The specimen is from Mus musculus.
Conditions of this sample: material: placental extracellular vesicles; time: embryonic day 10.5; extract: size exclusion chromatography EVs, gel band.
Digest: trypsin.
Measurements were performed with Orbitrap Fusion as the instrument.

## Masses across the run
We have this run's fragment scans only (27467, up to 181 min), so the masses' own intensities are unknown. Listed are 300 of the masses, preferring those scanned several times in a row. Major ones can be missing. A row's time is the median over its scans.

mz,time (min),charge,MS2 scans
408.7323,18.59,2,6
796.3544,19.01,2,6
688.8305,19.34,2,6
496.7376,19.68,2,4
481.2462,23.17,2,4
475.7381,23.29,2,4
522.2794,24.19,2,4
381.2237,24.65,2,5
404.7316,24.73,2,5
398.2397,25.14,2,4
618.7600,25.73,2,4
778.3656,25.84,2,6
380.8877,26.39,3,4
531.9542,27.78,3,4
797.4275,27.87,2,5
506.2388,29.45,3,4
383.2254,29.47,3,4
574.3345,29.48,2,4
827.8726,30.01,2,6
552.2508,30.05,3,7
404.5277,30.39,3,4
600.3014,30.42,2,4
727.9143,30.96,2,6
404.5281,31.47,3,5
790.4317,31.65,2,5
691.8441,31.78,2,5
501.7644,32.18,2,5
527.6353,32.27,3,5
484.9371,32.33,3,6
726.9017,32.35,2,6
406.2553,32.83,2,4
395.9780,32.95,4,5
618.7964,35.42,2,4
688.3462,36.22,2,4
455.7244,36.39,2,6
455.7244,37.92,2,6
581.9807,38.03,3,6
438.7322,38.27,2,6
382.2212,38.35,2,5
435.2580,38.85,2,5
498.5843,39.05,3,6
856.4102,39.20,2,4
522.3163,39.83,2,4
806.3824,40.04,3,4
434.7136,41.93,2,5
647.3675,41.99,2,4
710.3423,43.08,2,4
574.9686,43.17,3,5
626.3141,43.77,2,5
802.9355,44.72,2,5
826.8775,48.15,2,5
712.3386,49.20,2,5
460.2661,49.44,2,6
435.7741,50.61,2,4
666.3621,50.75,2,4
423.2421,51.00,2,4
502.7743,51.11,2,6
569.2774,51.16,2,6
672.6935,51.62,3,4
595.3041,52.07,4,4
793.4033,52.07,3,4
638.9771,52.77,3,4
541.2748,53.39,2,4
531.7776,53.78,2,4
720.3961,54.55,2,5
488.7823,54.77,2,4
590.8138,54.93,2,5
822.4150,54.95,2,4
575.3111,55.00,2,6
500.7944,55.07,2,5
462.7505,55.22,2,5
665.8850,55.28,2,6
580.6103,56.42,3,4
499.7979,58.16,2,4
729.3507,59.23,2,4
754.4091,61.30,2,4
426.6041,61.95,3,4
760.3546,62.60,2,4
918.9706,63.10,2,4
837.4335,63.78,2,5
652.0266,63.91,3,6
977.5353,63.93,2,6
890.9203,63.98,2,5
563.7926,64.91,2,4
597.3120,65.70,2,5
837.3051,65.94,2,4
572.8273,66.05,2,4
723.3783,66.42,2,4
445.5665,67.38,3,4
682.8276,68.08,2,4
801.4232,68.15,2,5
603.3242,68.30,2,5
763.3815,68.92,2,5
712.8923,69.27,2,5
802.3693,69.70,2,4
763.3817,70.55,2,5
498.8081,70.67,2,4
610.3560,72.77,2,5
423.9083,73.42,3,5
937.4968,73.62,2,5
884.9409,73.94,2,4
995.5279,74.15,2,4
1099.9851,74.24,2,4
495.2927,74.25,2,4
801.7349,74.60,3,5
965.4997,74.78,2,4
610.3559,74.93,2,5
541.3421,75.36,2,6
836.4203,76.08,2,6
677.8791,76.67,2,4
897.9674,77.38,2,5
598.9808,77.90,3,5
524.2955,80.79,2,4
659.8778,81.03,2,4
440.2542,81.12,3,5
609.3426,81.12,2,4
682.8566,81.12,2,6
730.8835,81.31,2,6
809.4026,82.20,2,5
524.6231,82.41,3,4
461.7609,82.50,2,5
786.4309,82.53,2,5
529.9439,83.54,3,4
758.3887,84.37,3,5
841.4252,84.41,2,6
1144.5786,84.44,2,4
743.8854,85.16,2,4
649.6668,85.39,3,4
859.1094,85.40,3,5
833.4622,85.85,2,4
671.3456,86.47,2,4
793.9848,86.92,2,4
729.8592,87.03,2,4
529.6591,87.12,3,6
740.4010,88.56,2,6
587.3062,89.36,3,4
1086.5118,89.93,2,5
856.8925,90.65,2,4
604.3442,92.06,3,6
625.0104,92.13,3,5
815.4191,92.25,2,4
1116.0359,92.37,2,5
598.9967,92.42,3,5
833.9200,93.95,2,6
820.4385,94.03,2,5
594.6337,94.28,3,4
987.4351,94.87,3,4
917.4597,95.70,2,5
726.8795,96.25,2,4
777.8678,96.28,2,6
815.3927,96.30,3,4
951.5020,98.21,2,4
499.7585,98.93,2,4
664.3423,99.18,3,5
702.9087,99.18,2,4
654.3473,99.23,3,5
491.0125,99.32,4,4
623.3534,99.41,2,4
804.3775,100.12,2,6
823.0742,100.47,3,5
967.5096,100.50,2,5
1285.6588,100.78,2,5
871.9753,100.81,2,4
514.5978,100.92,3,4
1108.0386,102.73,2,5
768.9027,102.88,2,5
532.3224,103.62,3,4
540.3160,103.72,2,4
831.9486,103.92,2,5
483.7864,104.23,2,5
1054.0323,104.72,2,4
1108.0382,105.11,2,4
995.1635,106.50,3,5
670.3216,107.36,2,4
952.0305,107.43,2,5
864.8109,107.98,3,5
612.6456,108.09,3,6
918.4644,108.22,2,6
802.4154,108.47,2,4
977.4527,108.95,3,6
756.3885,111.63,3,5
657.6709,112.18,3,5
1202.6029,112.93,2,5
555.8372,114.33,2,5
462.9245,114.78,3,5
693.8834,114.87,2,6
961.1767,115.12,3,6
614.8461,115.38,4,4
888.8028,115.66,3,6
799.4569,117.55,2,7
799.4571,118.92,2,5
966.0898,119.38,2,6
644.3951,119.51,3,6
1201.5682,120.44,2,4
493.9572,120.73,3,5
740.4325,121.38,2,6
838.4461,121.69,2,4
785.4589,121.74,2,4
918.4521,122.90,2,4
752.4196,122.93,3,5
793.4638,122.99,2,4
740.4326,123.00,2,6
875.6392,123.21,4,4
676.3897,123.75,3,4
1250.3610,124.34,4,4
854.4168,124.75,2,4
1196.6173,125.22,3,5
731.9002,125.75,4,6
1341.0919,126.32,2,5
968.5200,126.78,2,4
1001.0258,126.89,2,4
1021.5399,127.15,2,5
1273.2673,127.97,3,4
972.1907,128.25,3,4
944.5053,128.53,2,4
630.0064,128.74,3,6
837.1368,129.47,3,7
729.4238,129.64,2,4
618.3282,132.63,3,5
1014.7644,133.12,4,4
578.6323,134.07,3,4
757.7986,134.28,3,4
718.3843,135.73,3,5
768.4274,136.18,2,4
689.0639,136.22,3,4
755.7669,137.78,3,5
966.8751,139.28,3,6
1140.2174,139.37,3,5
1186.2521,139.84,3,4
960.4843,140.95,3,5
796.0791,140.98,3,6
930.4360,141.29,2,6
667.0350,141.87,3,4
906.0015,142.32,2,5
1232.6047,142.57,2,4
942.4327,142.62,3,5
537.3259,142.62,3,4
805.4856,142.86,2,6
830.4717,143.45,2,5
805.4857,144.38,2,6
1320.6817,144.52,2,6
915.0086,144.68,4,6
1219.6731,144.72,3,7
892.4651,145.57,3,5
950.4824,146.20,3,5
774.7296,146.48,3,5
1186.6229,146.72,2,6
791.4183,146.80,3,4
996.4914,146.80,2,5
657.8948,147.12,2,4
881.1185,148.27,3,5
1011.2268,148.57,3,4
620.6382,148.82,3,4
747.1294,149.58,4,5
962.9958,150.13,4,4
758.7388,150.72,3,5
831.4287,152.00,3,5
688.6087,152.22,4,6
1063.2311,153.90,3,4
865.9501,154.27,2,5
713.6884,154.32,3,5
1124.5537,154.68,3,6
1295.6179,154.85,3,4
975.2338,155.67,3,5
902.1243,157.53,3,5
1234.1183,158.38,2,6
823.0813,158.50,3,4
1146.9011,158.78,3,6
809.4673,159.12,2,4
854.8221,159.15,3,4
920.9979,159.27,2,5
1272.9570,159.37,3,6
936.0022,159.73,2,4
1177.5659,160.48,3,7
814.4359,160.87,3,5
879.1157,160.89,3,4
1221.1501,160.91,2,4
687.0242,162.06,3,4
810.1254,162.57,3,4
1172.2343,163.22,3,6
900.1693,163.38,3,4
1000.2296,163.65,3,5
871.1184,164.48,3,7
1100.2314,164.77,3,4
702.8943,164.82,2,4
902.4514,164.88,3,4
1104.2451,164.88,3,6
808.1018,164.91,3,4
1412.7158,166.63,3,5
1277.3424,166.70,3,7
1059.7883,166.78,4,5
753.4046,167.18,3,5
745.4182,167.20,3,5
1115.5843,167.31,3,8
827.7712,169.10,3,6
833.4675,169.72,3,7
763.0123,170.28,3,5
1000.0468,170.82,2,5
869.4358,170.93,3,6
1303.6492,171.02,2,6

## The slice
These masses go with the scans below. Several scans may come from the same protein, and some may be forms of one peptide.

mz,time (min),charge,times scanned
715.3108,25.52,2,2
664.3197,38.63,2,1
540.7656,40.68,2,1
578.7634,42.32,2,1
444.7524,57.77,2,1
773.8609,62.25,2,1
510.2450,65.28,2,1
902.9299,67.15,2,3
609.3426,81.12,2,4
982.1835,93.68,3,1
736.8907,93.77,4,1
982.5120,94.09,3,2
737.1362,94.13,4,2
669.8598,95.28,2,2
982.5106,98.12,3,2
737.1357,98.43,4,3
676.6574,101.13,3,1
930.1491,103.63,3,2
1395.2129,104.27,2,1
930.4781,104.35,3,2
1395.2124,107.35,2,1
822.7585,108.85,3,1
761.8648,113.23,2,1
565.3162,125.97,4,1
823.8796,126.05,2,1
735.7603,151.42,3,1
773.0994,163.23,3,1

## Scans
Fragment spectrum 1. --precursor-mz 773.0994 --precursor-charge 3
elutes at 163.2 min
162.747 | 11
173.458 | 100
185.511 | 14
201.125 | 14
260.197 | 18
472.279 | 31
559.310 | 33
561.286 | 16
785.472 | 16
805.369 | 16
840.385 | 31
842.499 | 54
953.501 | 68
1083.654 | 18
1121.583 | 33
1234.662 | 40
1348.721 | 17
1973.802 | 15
First choice: SLLDC[+58.0055]HIIPALLQGLLSPDLK - 90%
From: Armadillo repeat-containing protein 8 (Armc8, Q9DBR3)
Fragment matches: {"y2": 260.197, "y4": 472.279, "y5": 559.310, "y7": 785.472, "y8": 842.499, "y10": 1083.654, "b2": 201.125, "b7": 840.385, "b8": 953.501, "b10": 1121.583, "b10^2+": 561.286, "b11": 1234.662}

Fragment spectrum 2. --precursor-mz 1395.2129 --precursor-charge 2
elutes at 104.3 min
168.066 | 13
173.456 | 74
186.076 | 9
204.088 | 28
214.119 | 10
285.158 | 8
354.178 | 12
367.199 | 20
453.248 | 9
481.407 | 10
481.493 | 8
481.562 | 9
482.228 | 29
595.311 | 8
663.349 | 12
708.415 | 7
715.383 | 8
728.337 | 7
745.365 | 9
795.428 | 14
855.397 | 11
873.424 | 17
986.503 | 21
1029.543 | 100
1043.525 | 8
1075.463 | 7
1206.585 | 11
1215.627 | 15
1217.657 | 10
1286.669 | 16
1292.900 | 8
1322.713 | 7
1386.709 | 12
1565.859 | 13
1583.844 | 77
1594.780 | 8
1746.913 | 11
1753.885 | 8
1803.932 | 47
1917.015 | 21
First choice: NVASVC[+58.0055]LQIGYPTVASVPHSIIN[+0.9840]GYK - 90%
From: Large ribosomal subunit protein uL10 (Rplp0, P14869)
Fragment matches: {"y3": 367.199, "y4": 482.228, "y5": 595.311, "y7": 795.428, "y9": 1029.543, "y11": 1215.627, "y12": 1286.669, "y15": 1583.844, "y16": 1746.913, "y17": 1803.932, "y18": 1917.015, "b2": 214.119, "b3": 285.158, "b7": 745.365, "b8": 873.424, "b9": 986.503, "b10": 1043.525, "b11": 1206.585, "y15-H2O": 1565.859, "b4-H2O": 354.178, "b5-H2O": 453.248, "b7-NH3": 728.337, "b8-H2O": 855.397, "precursor-NH3^2+": 1386.709, "int(PHSIIN[+0.9840])": 663.349}

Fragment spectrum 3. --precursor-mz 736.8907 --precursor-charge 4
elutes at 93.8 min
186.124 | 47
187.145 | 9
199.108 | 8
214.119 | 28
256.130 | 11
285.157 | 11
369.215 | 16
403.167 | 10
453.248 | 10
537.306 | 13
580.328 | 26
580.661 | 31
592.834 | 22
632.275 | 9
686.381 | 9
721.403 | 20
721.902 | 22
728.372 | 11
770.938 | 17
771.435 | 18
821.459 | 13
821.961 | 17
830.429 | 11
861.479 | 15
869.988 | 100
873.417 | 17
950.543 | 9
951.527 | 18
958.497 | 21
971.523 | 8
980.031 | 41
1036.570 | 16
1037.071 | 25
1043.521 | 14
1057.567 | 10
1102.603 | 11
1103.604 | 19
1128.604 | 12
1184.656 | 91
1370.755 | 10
Relative to scan 2, this peptide measures about 155.12 Da heavier. Recurring here: that scan's b2, b3, b8 and b10. Shifted by that mass: that scan's y7 to 950.543 (y8 here), y9 to 1184.656 (y10 here), y11 to 1370.755 (y12 here).
First choice: NVASVC[+58.0055]LQIGYPTVASVPHSIINGYKR - 90%
From: Large ribosomal subunit protein uL10 (Rplp0, P14869)
Fragment matches: {"y8": 950.543, "y10": 1184.656, "y10^2+": 592.834, "y12": 1370.755, "y13^2+": 721.403, "y14^2+": 770.938, "y15^2+": 821.459, "y16^2+": 869.988, "y16^3+": 580.328, "y17^2+": 951.527, "y18^2+": 980.031, "y19^2+": 1036.570, "b2": 214.119, "b3": 285.157, "b6": 632.275, "b8": 873.417, "b10": 1043.521, "y16-NH3^2+": 861.479, "y18-NH3^2+": 971.523, "b5-H2O": 453.248, "a2": 186.124, "int(PT)": 199.108, "int(PTVA)": 369.215, "int(C[+58.0055]LQ)": 403.167, "y16^3+ isotope": 580.661, "y13^2+ isotope": 721.902, "y14^2+ isotope": 771.435, "y15^2+ isotope": 821.961, "y19^2+ isotope": 1037.071}
Apparently also in the isolation window: TLEAVQDLLEQGR [z=2] - y7 830.429, y8 958.497, y9 1057.567, y10 1128.604

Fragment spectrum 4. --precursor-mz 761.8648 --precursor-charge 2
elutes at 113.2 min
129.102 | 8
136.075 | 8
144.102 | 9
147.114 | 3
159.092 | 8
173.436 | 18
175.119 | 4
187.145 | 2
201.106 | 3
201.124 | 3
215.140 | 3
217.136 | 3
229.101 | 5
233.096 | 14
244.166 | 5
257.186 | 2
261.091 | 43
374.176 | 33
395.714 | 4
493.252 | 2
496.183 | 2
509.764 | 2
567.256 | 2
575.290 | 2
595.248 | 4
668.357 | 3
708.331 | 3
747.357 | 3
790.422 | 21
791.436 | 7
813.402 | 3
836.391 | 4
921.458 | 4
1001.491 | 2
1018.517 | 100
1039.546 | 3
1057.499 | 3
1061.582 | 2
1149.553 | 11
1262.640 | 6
First choice: C[+58.0055]VLMPMPSLGFNR - 90%
From: Protein YIPF4 (Yipf4, Q8C407)
Fragment matches: {"y1": 175.119, "y4": 493.252, "y7": 790.422, "y7^2+": 395.714, "y8": 921.458, "y9": 1018.517, "y9^2+": 509.764, "y10": 1149.553, "y11": 1262.640, "b2": 261.091, "b3": 374.176, "y9-NH3": 1001.491, "a2": 233.096, "int(MP-CO)": 201.106, "int(SL)": 201.124, "int(MP)": 229.101, "y7 isotope": 791.436}

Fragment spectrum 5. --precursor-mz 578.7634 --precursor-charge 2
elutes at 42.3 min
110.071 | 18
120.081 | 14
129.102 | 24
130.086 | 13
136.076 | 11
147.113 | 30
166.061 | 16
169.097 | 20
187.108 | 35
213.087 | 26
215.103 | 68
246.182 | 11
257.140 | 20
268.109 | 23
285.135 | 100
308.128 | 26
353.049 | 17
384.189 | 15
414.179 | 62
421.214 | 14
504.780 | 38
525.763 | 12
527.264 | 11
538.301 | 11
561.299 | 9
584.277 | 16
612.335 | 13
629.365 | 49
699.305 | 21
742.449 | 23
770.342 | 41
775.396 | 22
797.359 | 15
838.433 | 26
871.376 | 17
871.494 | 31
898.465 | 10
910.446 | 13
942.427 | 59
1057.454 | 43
First choice: VDATADYIC[+58.0055]K - 90%
From: ATP-citrate synthase (Acly, Q91V92)
Fragment matches: {"y1": 147.113, "y2": 308.128, "y3": 421.214, "y4": 584.277, "y5": 699.305, "y6": 770.342, "y8": 942.427, "y9": 1057.454, "b2": 215.103, "y1-H2O": 129.102, "y1-NH3": 130.086, "a2": 187.108, "immonium Y": 136.076}

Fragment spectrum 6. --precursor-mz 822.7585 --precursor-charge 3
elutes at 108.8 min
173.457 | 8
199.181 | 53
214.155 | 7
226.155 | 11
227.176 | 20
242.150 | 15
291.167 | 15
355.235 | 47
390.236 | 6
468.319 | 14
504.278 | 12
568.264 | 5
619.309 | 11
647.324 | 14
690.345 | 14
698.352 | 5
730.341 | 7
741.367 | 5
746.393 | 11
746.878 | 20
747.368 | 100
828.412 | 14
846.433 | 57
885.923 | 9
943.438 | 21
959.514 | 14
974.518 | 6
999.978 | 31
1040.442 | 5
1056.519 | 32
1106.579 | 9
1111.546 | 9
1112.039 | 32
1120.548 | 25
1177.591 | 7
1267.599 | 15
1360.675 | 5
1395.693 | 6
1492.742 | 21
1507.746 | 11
First choice: IIQLLDDYPKC[+58.0055]FIVGADNVGSK - 90%
From: Large ribosomal subunit protein uL10 (Rplp0, P14869)
Fragment matches: {"y3": 291.167, "y4": 390.236, "y5": 504.278, "y6": 619.309, "y7": 690.345, "y8": 747.368, "y9": 846.433, "y10": 959.514, "y11": 1106.579, "y12": 1267.599, "y13": 1395.693, "y13^2+": 698.352, "y14": 1492.742, "y14^2+": 746.878, "y15^2+": 828.412, "y16^2+": 885.923, "y17^2+": 943.438, "y18^2+": 999.978, "y19^2+": 1056.519, "y20^2+": 1120.548, "b2": 227.176, "b3": 355.235, "b4": 468.319, "b8": 974.518, "b11": 1360.675, "b12": 1507.746, "y8-NH3": 730.341, "y20-H2O^2+": 1111.546, "y20-NH3^2+": 1112.039, "a2": 199.181, "int(IQ-CO)": 214.155, "int(PK)": 226.155, "int(IQ)": 242.150, "int(PKC[+58.0055]FI)": 647.324, "int(PKC[+58.0055]FIV)": 746.393}

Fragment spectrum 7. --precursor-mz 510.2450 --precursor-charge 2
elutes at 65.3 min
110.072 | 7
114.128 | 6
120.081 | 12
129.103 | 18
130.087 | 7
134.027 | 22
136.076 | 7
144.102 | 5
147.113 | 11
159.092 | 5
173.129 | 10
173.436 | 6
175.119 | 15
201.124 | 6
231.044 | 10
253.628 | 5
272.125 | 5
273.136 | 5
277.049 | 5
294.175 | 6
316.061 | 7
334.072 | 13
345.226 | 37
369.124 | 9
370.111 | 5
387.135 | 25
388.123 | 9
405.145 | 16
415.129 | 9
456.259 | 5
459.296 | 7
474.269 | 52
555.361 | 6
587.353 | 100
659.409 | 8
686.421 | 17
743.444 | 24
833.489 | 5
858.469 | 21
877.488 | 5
First choice: C[+58.0055]SPSQPSKK - 90%
From: DNA cross-link repair 1A protein (Dclre1a, Q9JIC3)
Fragment matches: {"y1": 147.113, "y4": 459.296, "y5": 587.353, "y8": 858.469, "y1-H2O": 129.103, "y1-NH3": 130.087, "b2-H2O": 231.044, "b4-H2O": 415.129, "a1": 134.027, "int(SPS)": 272.125}

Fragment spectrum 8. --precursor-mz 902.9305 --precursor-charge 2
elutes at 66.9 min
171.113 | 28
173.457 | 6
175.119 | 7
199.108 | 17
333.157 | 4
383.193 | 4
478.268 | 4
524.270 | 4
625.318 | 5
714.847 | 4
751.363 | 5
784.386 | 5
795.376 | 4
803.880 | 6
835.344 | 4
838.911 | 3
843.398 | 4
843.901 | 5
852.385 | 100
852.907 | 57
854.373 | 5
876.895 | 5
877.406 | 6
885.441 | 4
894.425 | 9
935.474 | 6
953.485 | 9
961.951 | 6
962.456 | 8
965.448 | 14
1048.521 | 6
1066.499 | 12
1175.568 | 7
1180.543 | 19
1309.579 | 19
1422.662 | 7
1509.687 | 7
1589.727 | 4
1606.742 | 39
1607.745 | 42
First choice: TPPSLENTLPQC[+58.0055]YQR - 90%
From: Zinc transporter 7 (Slc30a7, Q9JKN1)
Fragment matches: {"y1": 175.119, "y7": 965.448, "y8": 1066.499, "y9": 1180.543, "y10": 1309.579, "y11": 1422.662, "y12": 1509.687, "y13": 1606.742, "y13^2+": 803.880, "b2": 199.108, "b4": 383.193, "b6": 625.318, "b9": 953.485, "y6-NH3": 835.344, "y13-NH3": 1589.727, "y13-NH3^2+": 795.376, "y14-H2O^2+": 843.398, "y14-NH3^2+": 843.901, "b5-H2O": 478.268, "b9-H2O": 935.474, "a2": 171.113, "precursor-NH3^2+": 894.425, "int(PPSLE)": 524.270, "y13 isotope": 1607.745}

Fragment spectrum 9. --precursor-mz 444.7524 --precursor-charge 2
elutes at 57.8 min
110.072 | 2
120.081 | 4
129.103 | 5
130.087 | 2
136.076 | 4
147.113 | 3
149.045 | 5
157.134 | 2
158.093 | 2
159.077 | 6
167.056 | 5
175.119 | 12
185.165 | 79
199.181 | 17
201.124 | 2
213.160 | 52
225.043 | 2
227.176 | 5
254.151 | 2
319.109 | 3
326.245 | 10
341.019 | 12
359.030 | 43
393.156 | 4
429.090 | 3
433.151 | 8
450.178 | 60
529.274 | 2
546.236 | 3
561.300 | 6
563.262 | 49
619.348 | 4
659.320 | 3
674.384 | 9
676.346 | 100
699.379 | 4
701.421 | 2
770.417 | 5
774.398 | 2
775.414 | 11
First choice: LVLIGGC[+58.0055]R - 90%
From: GDP-Man:Man(3)GlcNAc(2)-PP-Dol alpha-1,2-mannosyltransferase (Alg11, Q3TZM9)
Fragment matches: {"y1": 175.119, "y3": 393.156, "y4": 450.178, "y5": 563.262, "y6": 676.346, "y7": 775.414, "b2": 213.160, "b3": 326.245, "y1-NH3": 158.093, "y2-NH3": 319.109, "y4-NH3": 433.151, "y5-NH3": 546.236, "y6-NH3": 659.320, "a2": 185.165, "int(LI-CO)": 199.181, "int(LI)": 227.176}

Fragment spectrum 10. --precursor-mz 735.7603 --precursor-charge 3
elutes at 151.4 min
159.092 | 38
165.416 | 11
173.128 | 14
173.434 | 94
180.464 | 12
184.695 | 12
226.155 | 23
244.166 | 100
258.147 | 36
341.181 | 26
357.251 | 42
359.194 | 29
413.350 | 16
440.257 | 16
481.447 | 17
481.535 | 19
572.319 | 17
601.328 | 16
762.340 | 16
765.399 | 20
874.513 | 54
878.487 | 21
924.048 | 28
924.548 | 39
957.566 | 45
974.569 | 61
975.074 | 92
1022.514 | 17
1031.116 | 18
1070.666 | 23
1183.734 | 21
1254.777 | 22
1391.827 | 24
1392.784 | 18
First choice: SGLTVDQLHAILSTWLILPK - 99%
From: Telomerase protein component 1 (Tep1, P97499)
Fragment matches: {"y2": 244.166, "y3": 357.251, "y8": 957.566, "y9": 1070.666, "y10": 1183.734, "y11": 1254.777, "y12": 1391.827, "y15^2+": 874.513, "y16^2+": 924.048, "y17^2+": 974.569, "y18^2+": 1031.116, "b3": 258.147, "b4": 359.194, "b10": 1022.514, "y2-H2O": 226.155, "b4-H2O": 341.181, "b5-H2O": 440.257, "immonium W": 159.092, "y16^2+ isotope": 924.548, "y17^2+ isotope": 975.074}

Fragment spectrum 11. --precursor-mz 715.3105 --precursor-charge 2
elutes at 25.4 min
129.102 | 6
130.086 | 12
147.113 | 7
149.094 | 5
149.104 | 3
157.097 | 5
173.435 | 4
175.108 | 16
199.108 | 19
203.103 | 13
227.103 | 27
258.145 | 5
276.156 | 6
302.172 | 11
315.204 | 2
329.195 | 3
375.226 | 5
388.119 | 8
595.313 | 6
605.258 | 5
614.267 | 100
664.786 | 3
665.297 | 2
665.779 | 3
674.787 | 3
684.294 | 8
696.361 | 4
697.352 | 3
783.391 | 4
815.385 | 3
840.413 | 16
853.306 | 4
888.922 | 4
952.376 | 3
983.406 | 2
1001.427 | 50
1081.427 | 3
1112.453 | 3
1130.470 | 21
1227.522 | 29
First choice: TTPEC[+58.0055]GSTGYVEK - 90%
From: Protein JTB (Jtb, O88824)
Fragment matches: {"y1": 147.113, "y2": 276.156, "y3": 375.226, "y5": 595.313, "y6": 696.361, "y7": 783.391, "y8": 840.413, "y9": 1001.427, "y10": 1130.470, "y11": 1227.522, "y11^2+": 614.267, "y12^2+": 664.786, "b2": 203.103, "y1-H2O": 129.102, "y1-NH3": 130.086, "y2-H2O": 258.145, "y10-H2O": 1112.453, "y11-H2O^2+": 605.258, "a2": 175.108, "int(TP)": 199.108, "int(PE)": 227.103, "int(PEC[+58.0055])": 388.119, "y12^2+ isotope": 665.297}

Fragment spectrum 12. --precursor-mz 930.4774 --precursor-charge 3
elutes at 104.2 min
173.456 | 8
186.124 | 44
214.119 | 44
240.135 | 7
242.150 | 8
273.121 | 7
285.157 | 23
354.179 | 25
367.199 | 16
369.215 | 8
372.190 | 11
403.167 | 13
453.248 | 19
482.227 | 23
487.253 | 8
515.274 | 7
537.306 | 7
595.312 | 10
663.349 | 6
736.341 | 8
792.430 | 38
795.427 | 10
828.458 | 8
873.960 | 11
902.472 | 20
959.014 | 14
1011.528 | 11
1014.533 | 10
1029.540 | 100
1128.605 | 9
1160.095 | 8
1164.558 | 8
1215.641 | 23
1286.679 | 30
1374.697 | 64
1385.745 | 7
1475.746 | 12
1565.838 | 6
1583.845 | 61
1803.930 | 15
The same neutral mass as scan 2, in a different charge state and at about the same time. The peaks in common include that scan's y4, y5, y7, y9, y11, y12, y15 and y17.
First choice: NVASVC[+58.0055]LQIGYPTVASVPHSIIN[+0.9840]GYK - 90%
From: Large ribosomal subunit protein uL10 (Rplp0, P14869)
Fragment matches: {"y3": 367.199, "y4": 482.227, "y5": 595.312, "y7": 795.427, "y9": 1029.540, "y9^2+": 515.274, "y10": 1128.605, "y11": 1215.641, "y12": 1286.679, "y13": 1385.745, "y15": 1583.845, "y15^2+": 792.430, "y16^2+": 873.960, "y17": 1803.930, "y17^2+": 902.472, "y18^2+": 959.014, "y21^2+": 1160.095, "b2": 214.119, "b3": 285.157, "b4": 372.190, "y9-H2O": 1011.528, "y15-H2O": 1565.838, "y19-NH3^2+": 1014.533, "b4-H2O": 354.179, "b5-H2O": 453.248, "a2": 186.124, "int(LQ)": 242.150, "int(PTVA)": 369.215, "int(C[+58.0055]LQ)": 403.167, "int(PHSIIN[+0.9840])": 663.349}

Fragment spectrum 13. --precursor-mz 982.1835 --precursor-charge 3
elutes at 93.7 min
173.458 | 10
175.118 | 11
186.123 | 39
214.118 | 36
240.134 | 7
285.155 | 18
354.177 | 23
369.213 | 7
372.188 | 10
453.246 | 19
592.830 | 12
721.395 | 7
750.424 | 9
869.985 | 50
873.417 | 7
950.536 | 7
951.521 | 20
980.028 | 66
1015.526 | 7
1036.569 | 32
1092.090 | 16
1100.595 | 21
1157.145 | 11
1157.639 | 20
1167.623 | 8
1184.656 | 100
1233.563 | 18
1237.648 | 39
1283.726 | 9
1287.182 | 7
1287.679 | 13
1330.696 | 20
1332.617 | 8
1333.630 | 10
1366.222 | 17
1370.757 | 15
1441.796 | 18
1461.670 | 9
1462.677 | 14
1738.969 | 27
Same neutral mass as scan 3, at another charge and at about the same time. The peaks in common include that scan's y10, y10^2+, y12, y13^2+, y16^2+, y17^2+, y18^2+ and y19^2+.
First choice: NVASVC[+58.0055]LQIGYPTVASVPHSIINGYKR - 90%
From: Large ribosomal subunit protein uL10 (Rplp0, P14869)
Fragment matches: {"y1": 175.118, "y6": 750.424, "y8": 950.536, "y10": 1184.656, "y10^2+": 592.830, "y11": 1283.726, "y12": 1370.757, "y13": 1441.796, "y13^2+": 721.395, "y16": 1738.969, "y16^2+": 869.985, "y17^2+": 951.521, "y18^2+": 980.028, "y19^2+": 1036.569, "y20^2+": 1100.595, "y21^2+": 1157.145, "y22^2+": 1237.648, "y23^2+": 1287.182, "y24^2+": 1330.696, "y25^2+": 1366.222, "b2": 214.118, "b3": 285.155, "b4": 372.188, "b8": 873.417, "y10-NH3": 1167.623, "y20-NH3^2+": 1092.090, "b4-H2O": 354.177, "b5-H2O": 453.246, "a2": 186.123, "int(PTVA)": 369.213, "y21^2+ isotope": 1157.639, "y23^2+ isotope": 1287.679}

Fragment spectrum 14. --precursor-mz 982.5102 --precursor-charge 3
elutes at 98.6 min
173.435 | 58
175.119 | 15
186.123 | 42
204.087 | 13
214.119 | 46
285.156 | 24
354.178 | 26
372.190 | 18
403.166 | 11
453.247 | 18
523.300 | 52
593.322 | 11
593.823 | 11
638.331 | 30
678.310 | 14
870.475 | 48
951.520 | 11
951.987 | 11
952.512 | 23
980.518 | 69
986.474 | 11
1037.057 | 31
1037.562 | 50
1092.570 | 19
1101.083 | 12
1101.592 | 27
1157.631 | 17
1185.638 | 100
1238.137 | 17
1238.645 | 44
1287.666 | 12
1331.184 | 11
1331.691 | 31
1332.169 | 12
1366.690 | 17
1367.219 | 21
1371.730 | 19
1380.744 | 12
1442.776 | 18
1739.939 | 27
Relative to scan 3, this peptide measures about 0.98 Da heavier. Recurring here: that scan's b2 and b3. Moved by the same mass, divided by the ion's charge: that scan's y8 to 951.520, y10 to 1185.638, y10^2+ to 593.322, y12 to 1371.730, y16^2+ to 870.475.
First choice: NVASVC[+58.0055]LQIGYPTVASVPHSIIN[+0.9840]GYKR - 90%
From: Large ribosomal subunit protein uL10 (Rplp0, P14869)
Fragment matches: {"y1": 175.119, "y4": 523.300, "y5": 638.331, "y8": 951.520, "y10": 1185.638, "y10^2+": 593.322, "y12": 1371.730, "y13": 1442.776, "y16": 1739.939, "y16^2+": 870.475, "y18^2+": 980.518, "y19^2+": 1037.057, "y20^2+": 1101.083, "y21^2+": 1157.631, "y22^2+": 1238.137, "y23^2+": 1287.666, "y24^2+": 1331.184, "y25^2+": 1366.690, "b2": 214.119, "b3": 285.156, "b4": 372.190, "y20-NH3^2+": 1092.570, "b4-H2O": 354.178, "b5-H2O": 453.247, "a2": 186.123, "int(C[+58.0055]LQ)": 403.166, "y10^2+ isotope": 593.823, "y19^2+ isotope": 1037.562, "y20^2+ isotope": 1101.592, "y22^2+ isotope": 1238.645, "y24^2+ isotope": 1331.691}

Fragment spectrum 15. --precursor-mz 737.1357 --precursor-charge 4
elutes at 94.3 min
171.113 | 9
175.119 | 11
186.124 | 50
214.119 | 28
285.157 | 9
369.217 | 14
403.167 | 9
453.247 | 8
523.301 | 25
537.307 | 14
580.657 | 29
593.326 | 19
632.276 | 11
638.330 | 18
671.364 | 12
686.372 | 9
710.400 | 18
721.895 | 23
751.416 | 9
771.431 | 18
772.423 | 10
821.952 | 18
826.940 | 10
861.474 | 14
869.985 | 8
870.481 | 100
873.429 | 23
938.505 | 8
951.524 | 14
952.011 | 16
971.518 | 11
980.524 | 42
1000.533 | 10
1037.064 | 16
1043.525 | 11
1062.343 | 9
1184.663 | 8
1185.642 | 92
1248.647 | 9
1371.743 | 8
The same neutral mass as scan 14, at another charge, but 4 min earlier. Recurring here: scan 14's y5, y8, y10, y10^2+, y12, y16^2+, y18^2+ and y19^2+.
First choice: NVASVC[+58.0055]LQIGYPTVASVPHSIIN[+0.9840]GYKR - 90%
From: Large ribosomal subunit protein uL10 (Rplp0, P14869)
Fragment matches: {"y1": 175.119, "y4": 523.301, "y5": 638.330, "y6": 751.416, "y8": 951.524, "y10": 1185.642, "y10^2+": 593.326, "y12": 1371.743, "y12^2+": 686.372, "y13^2+": 721.895, "y14^2+": 771.431, "y15^2+": 821.952, "y16^2+": 870.481, "y16^3+": 580.657, "y17^2+": 952.011, "y18^2+": 980.524, "y19^2+": 1037.064, "b2": 214.119, "b3": 285.157, "b6": 632.276, "b10": 1043.525, "y16-H2O^2+": 861.474, "y18-H2O^2+": 971.518, "b5-H2O": 453.247, "a2": 186.124, "int(VA)": 171.113, "int(PTVA)": 369.217, "int(C[+58.0055]LQ)": 403.167}

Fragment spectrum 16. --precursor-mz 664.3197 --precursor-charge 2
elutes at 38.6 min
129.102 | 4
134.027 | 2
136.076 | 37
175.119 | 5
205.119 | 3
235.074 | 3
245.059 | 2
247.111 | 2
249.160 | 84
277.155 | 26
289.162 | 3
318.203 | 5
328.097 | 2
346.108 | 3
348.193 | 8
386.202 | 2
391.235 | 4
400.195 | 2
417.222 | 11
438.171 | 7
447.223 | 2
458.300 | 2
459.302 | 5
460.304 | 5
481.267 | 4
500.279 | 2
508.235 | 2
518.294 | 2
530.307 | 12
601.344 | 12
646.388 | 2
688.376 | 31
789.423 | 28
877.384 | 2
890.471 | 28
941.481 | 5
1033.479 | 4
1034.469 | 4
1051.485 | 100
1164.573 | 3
First choice: YIC[+58.0055]TTSAIQNR - 90%
From: ATP-citrate synthase (Acly, Q91V92)
Fragment matches: {"y1": 175.119, "y2": 289.162, "y3": 417.222, "y4": 530.307, "y5": 601.344, "y6": 688.376, "y7": 789.423, "y8": 890.471, "y9": 1051.485, "y10": 1164.573, "b2": 277.155, "b3": 438.171, "y3-NH3": 400.195, "y9-H2O": 1033.479, "y9-NH3": 1034.469, "a2": 249.160, "immonium Y": 136.076}

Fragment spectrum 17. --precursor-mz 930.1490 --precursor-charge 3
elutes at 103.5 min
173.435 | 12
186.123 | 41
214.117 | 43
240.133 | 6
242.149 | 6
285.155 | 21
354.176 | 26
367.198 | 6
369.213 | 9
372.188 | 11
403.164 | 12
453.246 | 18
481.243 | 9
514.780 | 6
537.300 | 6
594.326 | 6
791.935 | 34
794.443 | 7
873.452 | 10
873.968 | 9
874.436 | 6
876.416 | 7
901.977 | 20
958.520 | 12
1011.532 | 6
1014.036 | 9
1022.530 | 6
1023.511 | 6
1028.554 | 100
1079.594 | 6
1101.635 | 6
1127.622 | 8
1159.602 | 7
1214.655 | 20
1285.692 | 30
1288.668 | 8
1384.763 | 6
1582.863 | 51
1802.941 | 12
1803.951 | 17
Compared with scan 12, this peptide measures about 0.99 Da lighter. Recurring here: that scan's b2, b3, b4 and y3. Moved by the same mass, divided by the ion's charge: that scan's y4 to 481.243, y5 to 594.326, y7 to 794.443, y9 to 1028.554, y9^2+ to 514.780.
First choice: NVASVC[+58.0055]LQIGYPTVASVPHSIINGYK - 90%
From: Large ribosomal subunit protein uL10 (Rplp0, P14869)
Fragment matches: {"y3": 367.198, "y4": 481.243, "y5": 594.326, "y7": 794.443, "y9": 1028.554, "y9^2+": 514.780, "y10": 1127.622, "y11": 1214.655, "y12": 1285.692, "y13": 1384.763, "y15": 1582.863, "y15^2+": 791.935, "y17": 1802.941, "y17^2+": 901.977, "y18^2+": 958.520, "y21^2+": 1159.602, "b2": 214.117, "b3": 285.155, "b4": 372.188, "y9-NH3": 1011.532, "y19-NH3^2+": 1014.036, "b4-H2O": 354.176, "b5-H2O": 453.246, "a2": 186.123, "int(LQ)": 242.149, "int(PTVA)": 369.213, "int(C[+58.0055]LQ)": 403.164, "y17 isotope": 1803.951}

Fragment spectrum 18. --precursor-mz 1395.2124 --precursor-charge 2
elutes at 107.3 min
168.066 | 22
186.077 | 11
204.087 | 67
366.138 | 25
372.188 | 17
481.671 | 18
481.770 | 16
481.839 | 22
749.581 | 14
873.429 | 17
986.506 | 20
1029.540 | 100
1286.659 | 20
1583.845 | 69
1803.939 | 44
First choice: NVASVC[+58.0055]LQIGYPTVASVPHSIIN[+0.9840]GYK - 45%
From: Large ribosomal subunit protein uL10 (Rplp0, P14869), if the peptide is right
Fragment matches: {"y9": 1029.540, "y12": 1286.659, "y15": 1583.845, "y17": 1803.939, "b4": 372.188, "b8": 873.429, "b9": 986.506}

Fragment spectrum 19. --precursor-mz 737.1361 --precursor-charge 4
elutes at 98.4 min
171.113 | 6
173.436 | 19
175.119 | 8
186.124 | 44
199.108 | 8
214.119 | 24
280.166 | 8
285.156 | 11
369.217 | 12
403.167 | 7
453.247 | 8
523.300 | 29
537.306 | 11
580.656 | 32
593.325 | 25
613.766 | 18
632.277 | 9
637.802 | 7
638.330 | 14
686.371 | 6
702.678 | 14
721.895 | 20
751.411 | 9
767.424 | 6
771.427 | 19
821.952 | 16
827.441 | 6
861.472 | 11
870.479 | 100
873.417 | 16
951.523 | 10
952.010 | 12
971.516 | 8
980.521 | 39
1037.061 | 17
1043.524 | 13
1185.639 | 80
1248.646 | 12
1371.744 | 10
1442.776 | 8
The same precursor as scan 15, but 4 min later. The peaks in common include scan 15's y13^2+, y14^2+, y15^2+, y16^2+, y16^3+, y17^2+, y18^2+ and y19^2+.
First choice: NVASVC[+58.0055]LQIGYPTVASVPHSIIN[+0.9840]GYKR - 90%
From: Large ribosomal subunit protein uL10 (Rplp0, P14869)
Fragment matches: {"y1": 175.119, "y4": 523.300, "y5": 638.330, "y6": 751.411, "y8": 951.523, "y10": 1185.639, "y10^2+": 593.325, "y12": 1371.744, "y12^2+": 686.371, "y13": 1442.776, "y13^2+": 721.895, "y14^2+": 771.427, "y15^2+": 821.952, "y16^2+": 870.479, "y16^3+": 580.656, "y17^2+": 952.010, "y18^2+": 980.521, "y19^2+": 1037.061, "b2": 214.119, "b3": 285.156, "b6": 632.277, "b8": 873.417, "b10": 1043.524, "y16-H2O^2+": 861.472, "y18-H2O^2+": 971.516, "b5-H2O": 453.247, "a2": 186.124, "int(VA)": 171.113, "int(PT)": 199.108, "int(PTVA)": 369.217, "int(C[+58.0055]LQ)": 403.167}

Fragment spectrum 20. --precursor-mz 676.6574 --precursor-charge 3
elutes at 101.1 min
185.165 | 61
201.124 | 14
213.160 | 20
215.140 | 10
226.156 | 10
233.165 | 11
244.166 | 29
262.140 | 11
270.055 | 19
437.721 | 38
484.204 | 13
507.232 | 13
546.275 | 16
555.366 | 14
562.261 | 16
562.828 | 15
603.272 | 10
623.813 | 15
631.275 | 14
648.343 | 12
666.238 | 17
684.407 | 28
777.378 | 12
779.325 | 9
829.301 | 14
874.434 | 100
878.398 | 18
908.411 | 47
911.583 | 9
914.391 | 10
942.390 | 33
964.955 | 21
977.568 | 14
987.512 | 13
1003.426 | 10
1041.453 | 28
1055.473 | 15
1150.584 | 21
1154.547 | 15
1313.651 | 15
First choice: VLGFC[+58.0055]HYYLPEEQFPK - 90%
From: Sodium/potassium-transporting ATPase subunit alpha-3 (Atp1a3, Q6PIC6)
Fragment matches: {"y2": 244.166, "y5": 648.343, "y6": 777.378, "y7": 874.434, "y7^2+": 437.721, "y8": 987.512, "y9": 1150.584, "y10": 1313.651, "y14^2+": 908.411, "y15^2+": 964.955, "b2": 213.160, "b7": 878.398, "b8": 1041.453, "b9": 1154.547, "y2-H2O": 226.156, "a2": 185.165, "int(PEEQ)": 484.204, "int(PEEQF)": 631.275}

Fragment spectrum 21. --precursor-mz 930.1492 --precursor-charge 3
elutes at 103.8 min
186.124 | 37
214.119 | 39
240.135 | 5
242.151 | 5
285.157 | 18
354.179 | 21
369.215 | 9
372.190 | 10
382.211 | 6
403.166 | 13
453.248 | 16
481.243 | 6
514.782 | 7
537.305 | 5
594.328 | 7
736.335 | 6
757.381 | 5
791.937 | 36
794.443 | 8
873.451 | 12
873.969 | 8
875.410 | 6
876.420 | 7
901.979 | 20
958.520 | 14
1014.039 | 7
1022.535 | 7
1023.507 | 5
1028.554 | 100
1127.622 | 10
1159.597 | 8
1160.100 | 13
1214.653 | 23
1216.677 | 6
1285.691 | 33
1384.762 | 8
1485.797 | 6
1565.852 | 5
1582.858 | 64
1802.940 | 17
The same precursor as scan 17 and at about the same time. Recurring here: scan 17's y12, y13, y15, y15^2+, y17, y17^2+, y18^2+ and y21^2+.
First choice: NVASVC[+58.0055]LQIGYPTVASVPHSIINGYK - 90%
From: Large ribosomal subunit protein uL10 (Rplp0, P14869)
Fragment matches: {"y4": 481.243, "y5": 594.328, "y7": 794.443, "y9": 1028.554, "y9^2+": 514.782, "y10": 1127.622, "y11": 1214.653, "y12": 1285.691, "y13": 1384.762, "y14": 1485.797, "y15": 1582.858, "y15^2+": 791.937, "y17": 1802.940, "y17^2+": 901.979, "y18^2+": 958.520, "y21^2+": 1159.597, "b2": 214.119, "b3": 285.157, "b4": 372.190, "y15-NH3": 1565.852, "y19-NH3^2+": 1014.039, "b4-H2O": 354.179, "b5-H2O": 453.248, "a2": 186.124, "int(LQ)": 242.151, "int(PTVA)": 369.215, "int(C[+58.0055]LQ)": 403.166, "y21^2+ isotope": 1160.100}

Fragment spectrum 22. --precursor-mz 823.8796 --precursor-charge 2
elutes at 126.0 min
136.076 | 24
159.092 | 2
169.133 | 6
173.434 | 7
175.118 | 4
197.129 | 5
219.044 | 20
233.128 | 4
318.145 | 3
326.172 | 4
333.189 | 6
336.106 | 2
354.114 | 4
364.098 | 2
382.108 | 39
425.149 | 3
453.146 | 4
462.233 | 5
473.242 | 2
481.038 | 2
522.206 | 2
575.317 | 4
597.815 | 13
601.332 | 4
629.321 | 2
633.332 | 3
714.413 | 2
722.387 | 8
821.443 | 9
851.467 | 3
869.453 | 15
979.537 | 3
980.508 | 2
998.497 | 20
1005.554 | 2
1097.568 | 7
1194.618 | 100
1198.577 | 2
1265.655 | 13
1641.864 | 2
First choice: C[+58.0055]GYAPVEFFLEGTR - 90%
From: Dihydroxyacetone phosphate acyltransferase (Gnpat, P98192)
Fragment matches: {"y1": 175.118, "y3": 333.189, "y4": 462.233, "y5": 575.317, "y6": 722.387, "y7": 869.453, "y8": 998.497, "y9": 1097.568, "y10": 1194.618, "y10^2+": 597.815, "y11": 1265.655, "y11^2+": 633.332, "b2": 219.044, "b3": 382.108, "b4": 453.146, "b3-H2O": 364.098, "a3": 354.114, "a4": 425.149, "int(PV-CO)": 169.133, "int(PV)": 197.129, "int(PVE)": 326.172, "int(PVEF)": 473.242, "immonium Y": 136.076}

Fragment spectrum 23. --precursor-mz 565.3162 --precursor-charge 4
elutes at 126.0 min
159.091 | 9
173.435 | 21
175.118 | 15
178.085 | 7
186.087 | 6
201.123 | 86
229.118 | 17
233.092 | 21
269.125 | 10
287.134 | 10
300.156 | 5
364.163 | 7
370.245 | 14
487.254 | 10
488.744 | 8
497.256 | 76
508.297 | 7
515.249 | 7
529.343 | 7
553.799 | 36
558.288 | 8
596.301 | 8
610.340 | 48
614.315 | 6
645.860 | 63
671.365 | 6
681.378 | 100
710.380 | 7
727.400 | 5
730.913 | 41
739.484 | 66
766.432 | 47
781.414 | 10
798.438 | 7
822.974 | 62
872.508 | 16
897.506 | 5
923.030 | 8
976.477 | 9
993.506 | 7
First choice: DIANTVLAVAALLPAC[+58.0055]RPHVR - 90%
From: Telomerase protein component 1 (Tep1, P97499)
Fragment matches: {"y1": 175.118, "y4": 508.297, "y8": 993.506, "y8^2+": 497.256, "y9^2+": 553.799, "y10^2+": 610.340, "y11^2+": 645.860, "y12^2+": 681.378, "y13^2+": 730.913, "y14^2+": 766.432, "y15^2+": 822.974, "y16^2+": 872.508, "y17^2+": 923.030, "b2": 229.118, "b3": 300.156, "b5": 515.249, "b6": 614.315, "b7": 727.400, "b8": 798.438, "b9": 897.506, "y8-NH3": 976.477, "y8-NH3^2+": 488.744, "b6-H2O": 596.301, "b7-NH3": 710.380, "b8-NH3": 781.414, "a2": 201.123, "a5": 487.254, "int(AN)": 186.087, "int(ANT-H2O)": 269.125, "int(ANT)": 287.134}

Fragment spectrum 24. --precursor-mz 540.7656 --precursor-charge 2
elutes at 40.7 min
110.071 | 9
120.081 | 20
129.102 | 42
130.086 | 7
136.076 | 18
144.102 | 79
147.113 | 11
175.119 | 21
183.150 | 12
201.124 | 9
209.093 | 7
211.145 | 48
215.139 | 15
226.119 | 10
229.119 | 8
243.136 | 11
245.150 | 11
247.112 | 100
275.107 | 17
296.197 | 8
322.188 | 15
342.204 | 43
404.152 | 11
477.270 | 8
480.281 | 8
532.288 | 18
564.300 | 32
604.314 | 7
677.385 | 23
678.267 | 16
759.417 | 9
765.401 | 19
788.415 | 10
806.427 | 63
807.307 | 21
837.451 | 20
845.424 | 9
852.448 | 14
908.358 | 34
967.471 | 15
First choice: C[+58.0055]IELSSGSVK - 90%
From: Sodium/potassium-transporting ATPase subunit alpha-3 (Atp1a3, Q6PIC6)
Fragment matches: {"y1": 147.113, "y5": 477.270, "y6": 564.300, "y7": 677.385, "y8": 806.427, "b2": 275.107, "b3": 404.152, "y1-H2O": 129.102, "y1-NH3": 130.086, "y8-H2O": 788.415, "a2": 247.112}

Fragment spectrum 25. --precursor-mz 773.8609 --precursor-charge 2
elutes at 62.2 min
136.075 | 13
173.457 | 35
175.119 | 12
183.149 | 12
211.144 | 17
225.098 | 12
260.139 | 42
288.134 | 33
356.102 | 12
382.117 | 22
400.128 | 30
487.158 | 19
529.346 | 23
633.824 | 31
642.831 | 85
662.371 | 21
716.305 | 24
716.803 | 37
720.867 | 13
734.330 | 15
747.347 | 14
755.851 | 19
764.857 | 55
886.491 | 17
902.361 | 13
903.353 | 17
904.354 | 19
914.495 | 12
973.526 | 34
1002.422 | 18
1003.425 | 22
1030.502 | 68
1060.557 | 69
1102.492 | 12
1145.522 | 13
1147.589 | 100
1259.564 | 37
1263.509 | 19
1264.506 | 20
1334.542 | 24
First choice: C[+58.0055]THSSSIEDLALGR - 90%
From: Glycoprotein-N-acetylgalactosamine 3-beta-galactosyltransferase 1 (C1galt1, Q9JJ06)
Fragment matches: {"y1": 175.119, "y5": 529.346, "y8": 886.491, "y9": 973.526, "y10": 1060.557, "y11": 1147.589, "y12^2+": 642.831, "b3": 400.128, "b4": 487.158, "b8": 903.353, "y12-H2O^2+": 633.824, "b3-H2O": 382.117, "precursor-H2O^2+": 764.857, "int(HS)": 225.098, "b8 isotope": 904.354}

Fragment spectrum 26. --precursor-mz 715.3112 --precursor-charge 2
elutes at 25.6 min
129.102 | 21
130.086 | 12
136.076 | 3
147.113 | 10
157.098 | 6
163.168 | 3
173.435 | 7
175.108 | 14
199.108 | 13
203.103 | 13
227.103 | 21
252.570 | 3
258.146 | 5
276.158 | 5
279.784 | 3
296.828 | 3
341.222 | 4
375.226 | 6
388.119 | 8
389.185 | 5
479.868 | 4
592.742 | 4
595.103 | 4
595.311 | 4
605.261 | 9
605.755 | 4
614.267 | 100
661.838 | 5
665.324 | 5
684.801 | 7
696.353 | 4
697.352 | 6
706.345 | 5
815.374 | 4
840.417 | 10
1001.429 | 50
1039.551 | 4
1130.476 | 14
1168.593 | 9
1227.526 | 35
Same precursor as scan 11 and at about the same time. Recurring here: that scan's y3, y5, y6, y8, y9, y10, y11 and y11^2+.
First choice: TTPEC[+58.0055]GSTGYVEK - 90%
From: Protein JTB (Jtb, O88824)
Fragment matches: {"y1": 147.113, "y2": 276.158, "y3": 375.226, "y5": 595.311, "y6": 696.353, "y8": 840.417, "y9": 1001.429, "y10": 1130.476, "y11": 1227.526, "y11^2+": 614.267, "b2": 203.103, "y1-H2O": 129.102, "y1-NH3": 130.086, "y2-H2O": 258.146, "y11-H2O^2+": 605.261, "y11-NH3^2+": 605.755, "a2": 175.108, "int(TP)": 199.108, "int(PE)": 227.103, "int(PEC[+58.0055])": 388.119, "immonium Y": 136.076}

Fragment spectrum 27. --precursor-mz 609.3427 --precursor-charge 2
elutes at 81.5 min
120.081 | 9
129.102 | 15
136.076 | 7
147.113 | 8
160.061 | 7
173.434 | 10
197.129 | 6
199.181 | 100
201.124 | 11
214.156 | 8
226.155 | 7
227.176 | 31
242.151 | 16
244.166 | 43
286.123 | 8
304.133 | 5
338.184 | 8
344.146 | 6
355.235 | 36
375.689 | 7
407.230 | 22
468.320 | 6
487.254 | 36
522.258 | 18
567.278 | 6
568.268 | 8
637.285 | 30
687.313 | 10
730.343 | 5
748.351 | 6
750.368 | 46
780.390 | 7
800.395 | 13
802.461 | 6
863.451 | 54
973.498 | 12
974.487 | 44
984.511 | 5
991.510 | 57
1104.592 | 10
Compared with scan 6, this peptide measures about 1248.58 Da lighter. The peaks in common include scan 6's b2, b3 and b4. Shifted by that mass, divided by the ion's charge: that scan's y13 to 147.113 (y1 here), y14 to 244.166 (y2 here), y18^2+ to 375.689 (y6^2+ here).
First choice: IIQLLDDYPK - 99%
From: Large ribosomal subunit protein uL10 (Rplp0, P14869)
Fragment matches: {"y1": 147.113, "y2": 244.166, "y3": 407.230, "y4": 522.258, "y5": 637.285, "y6": 750.368, "y6^2+": 375.689, "y7": 863.451, "y8": 991.510, "y9": 1104.592, "b2": 227.176, "b3": 355.235, "b4": 468.320, "y1-H2O": 129.102, "y2-H2O": 226.155, "y8-H2O": 973.498, "y8-H2O^2+": 487.254, "a2": 199.181, "int(IQ-CO)": 214.156, "int(IQ)": 242.151, "int(LDD)": 344.146, "immonium Y": 136.076}

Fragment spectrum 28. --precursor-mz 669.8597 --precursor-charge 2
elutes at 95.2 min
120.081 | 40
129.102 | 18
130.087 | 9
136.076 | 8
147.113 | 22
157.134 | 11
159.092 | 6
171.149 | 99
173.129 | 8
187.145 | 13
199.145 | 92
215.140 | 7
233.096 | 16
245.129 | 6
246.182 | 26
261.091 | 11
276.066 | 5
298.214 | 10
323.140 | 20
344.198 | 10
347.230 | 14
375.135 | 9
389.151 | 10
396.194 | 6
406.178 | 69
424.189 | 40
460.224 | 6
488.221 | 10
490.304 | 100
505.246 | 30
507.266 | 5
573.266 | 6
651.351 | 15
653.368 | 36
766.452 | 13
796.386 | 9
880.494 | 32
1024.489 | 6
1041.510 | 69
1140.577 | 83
First choice: VVVC[+58.0055]NLYPFVK - 90%
From: Bifunctional purine biosynthesis protein ATIC (Atic, Q9CWJ9)
Fragment matches: {"y1": 147.113, "y2": 246.182, "y4": 490.304, "y5": 653.368, "y6": 766.452, "y7": 880.494, "y8": 1041.510, "y9": 1140.577, "b2": 199.145, "b3": 298.214, "b5": 573.266, "y1-H2O": 129.102, "y1-NH3": 130.087, "y8-NH3": 1024.489, "a2": 171.149, "int(VC[+58.0055]-CO)": 233.096, "int(PF)": 245.129, "int(VC[+58.0055])": 261.091, "int(C[+58.0055]N)": 276.066, "int(PFV)": 344.198, "int(VC[+58.0055]N)": 375.135, "int(C[+58.0055]NL)": 389.151, "int(VC[+58.0055]NL)": 488.221, "int(YPFV)": 507.266, "immonium F": 120.081, "immonium Y": 136.076}

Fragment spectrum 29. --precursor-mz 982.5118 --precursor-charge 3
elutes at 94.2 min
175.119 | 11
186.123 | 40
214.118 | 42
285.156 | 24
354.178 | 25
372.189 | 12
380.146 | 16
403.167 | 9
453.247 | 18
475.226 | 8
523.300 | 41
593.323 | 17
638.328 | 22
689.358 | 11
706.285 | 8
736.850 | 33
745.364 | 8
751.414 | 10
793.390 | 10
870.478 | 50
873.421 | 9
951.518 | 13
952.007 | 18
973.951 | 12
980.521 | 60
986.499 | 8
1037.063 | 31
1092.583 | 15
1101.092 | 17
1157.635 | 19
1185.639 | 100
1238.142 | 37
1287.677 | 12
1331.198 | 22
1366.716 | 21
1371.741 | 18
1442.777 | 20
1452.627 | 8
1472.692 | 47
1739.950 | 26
The same neutral mass as scan 15, in a different charge state and at about the same time. The peaks in common include scan 15's y6, y10, y10^2+, y12, y16^2+, y17^2+, y18^2+ and y19^2+.
First choice: NVASVC[+58.0055]LQIGYPTVASVPHSIIN[+0.9840]GYKR - 90%
From: Large ribosomal subunit protein uL10 (Rplp0, P14869)
Fragment matches: {"y1": 175.119, "y4": 523.300, "y5": 638.328, "y6": 751.414, "y10": 1185.639, "y10^2+": 593.323, "y12": 1371.741, "y13": 1442.777, "y16": 1739.950, "y16^2+": 870.478, "y17^2+": 952.007, "y18^2+": 980.521, "y19^2+": 1037.063, "y20^2+": 1101.092, "y21^2+": 1157.635, "y22^2+": 1238.142, "y23^2+": 1287.677, "y24^2+": 1331.198, "y25^2+": 1366.716, "b2": 214.118, "b3": 285.156, "b4": 372.189, "b7": 745.364, "b8": 873.421, "b9": 986.499, "y20-NH3^2+": 1092.583, "b4-H2O": 354.178, "b5-H2O": 453.247, "a2": 186.123, "int(C[+58.0055]LQ)": 403.167}

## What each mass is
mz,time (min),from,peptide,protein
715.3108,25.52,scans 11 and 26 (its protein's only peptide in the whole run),TTPEC[+58.0055]GSTGYVEK,Jtb (rests on one peptide)
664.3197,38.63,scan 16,YIC[+58.0055]TTSAIQNR,Acly
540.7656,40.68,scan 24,C[+58.0055]IELSSGSVK,Atp1a3
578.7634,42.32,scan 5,VDATADYIC[+58.0055]K,Acly
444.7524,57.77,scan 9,LVLIGGC[+58.0055]R,Alg11
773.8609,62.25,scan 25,C[+58.0055]THSSSIEDLALGR,C1galt1
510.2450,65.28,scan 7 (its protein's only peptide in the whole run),C[+58.0055]SPSQPSKK,Dclre1a (rests on one peptide)
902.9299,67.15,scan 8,TPPSLENTLPQC[+58.0055]YQR,Slc30a7
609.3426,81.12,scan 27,IIQLLDDYPK,Rplp0
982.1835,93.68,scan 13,NVASVC[+58.0055]LQIGYPTVASVPHSIINGYKR,Rplp0
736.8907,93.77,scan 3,NVASVC[+58.0055]LQIGYPTVASVPHSIINGYKR,Rplp0
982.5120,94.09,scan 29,NVASVC[+58.0055]LQIGYPTVASVPHSIIN[+0.9840]GYKR,Rplp0
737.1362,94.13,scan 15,NVASVC[+58.0055]LQIGYPTVASVPHSIIN[+0.9840]GYKR,Rplp0
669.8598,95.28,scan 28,VVVC[+58.0055]NLYPFVK,Atic
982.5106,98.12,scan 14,NVASVC[+58.0055]LQIGYPTVASVPHSIIN[+0.9840]GYKR,Rplp0
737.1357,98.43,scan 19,NVASVC[+58.0055]LQIGYPTVASVPHSIIN[+0.9840]GYKR,Rplp0
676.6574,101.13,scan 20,VLGFC[+58.0055]HYYLPEEQFPK,Atp1a3
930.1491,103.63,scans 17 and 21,NVASVC[+58.0055]LQIGYPTVASVPHSIINGYK,Rplp0
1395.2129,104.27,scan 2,NVASVC[+58.0055]LQIGYPTVASVPHSIIN[+0.9840]GYK,Rplp0
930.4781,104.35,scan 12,NVASVC[+58.0055]LQIGYPTVASVPHSIIN[+0.9840]GYK,Rplp0
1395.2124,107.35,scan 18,NVASVC[+58.0055]LQIGYPTVASVPHSIIN[+0.9840]GYK (only a guess),"Rplp0, if the peptide is right"
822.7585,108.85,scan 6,IIQLLDDYPKC[+58.0055]FIVGADNVGSK,Rplp0
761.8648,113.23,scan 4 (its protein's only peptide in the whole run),C[+58.0055]VLMPMPSLGFNR,Yipf4 (rests on one peptide)
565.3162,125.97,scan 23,DIANTVLAVAALLPAC[+58.0055]RPHVR,Tep1
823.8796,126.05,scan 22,C[+58.0055]GYAPVEFFLEGTR,Gnpat
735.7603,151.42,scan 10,SGLTVDQLHAILSTWLILPK,Tep1
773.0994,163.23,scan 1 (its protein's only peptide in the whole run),SLLDC[+58.0055]HIIPALLQGLLSPDLK,Armc8 (rests on one peptide)

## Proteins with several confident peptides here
- Scans 2, 3, 6, 12, 13, 14, 15, 17, 19, 21, 27 and 29: 4 peptides of Large ribosomal subunit protein uL10 (Rplp0, P14869). These scans cover residues 17-38 and 221-247 of its 317 residues. Scan 18 may belong here too.
- Scans 5 and 16: 2 peptides of ATP-citrate synthase (Acly, Q91V92). These scans cover residues 18-28 and 221-230 of its 1091 residues.
- Scans 10 and 23: 2 peptides of Telomerase protein component 1 (Tep1, P97499). These scans cover residues 307-327 and 1433-1452 of its 2629 residues.
- Scans 20 and 24: 2 peptides of Sodium/potassium-transporting ATPase subunit alpha-3 (Atp1a3, Q6PIC6). These scans cover residues 449-458 and 542-557 of its 1013 residues.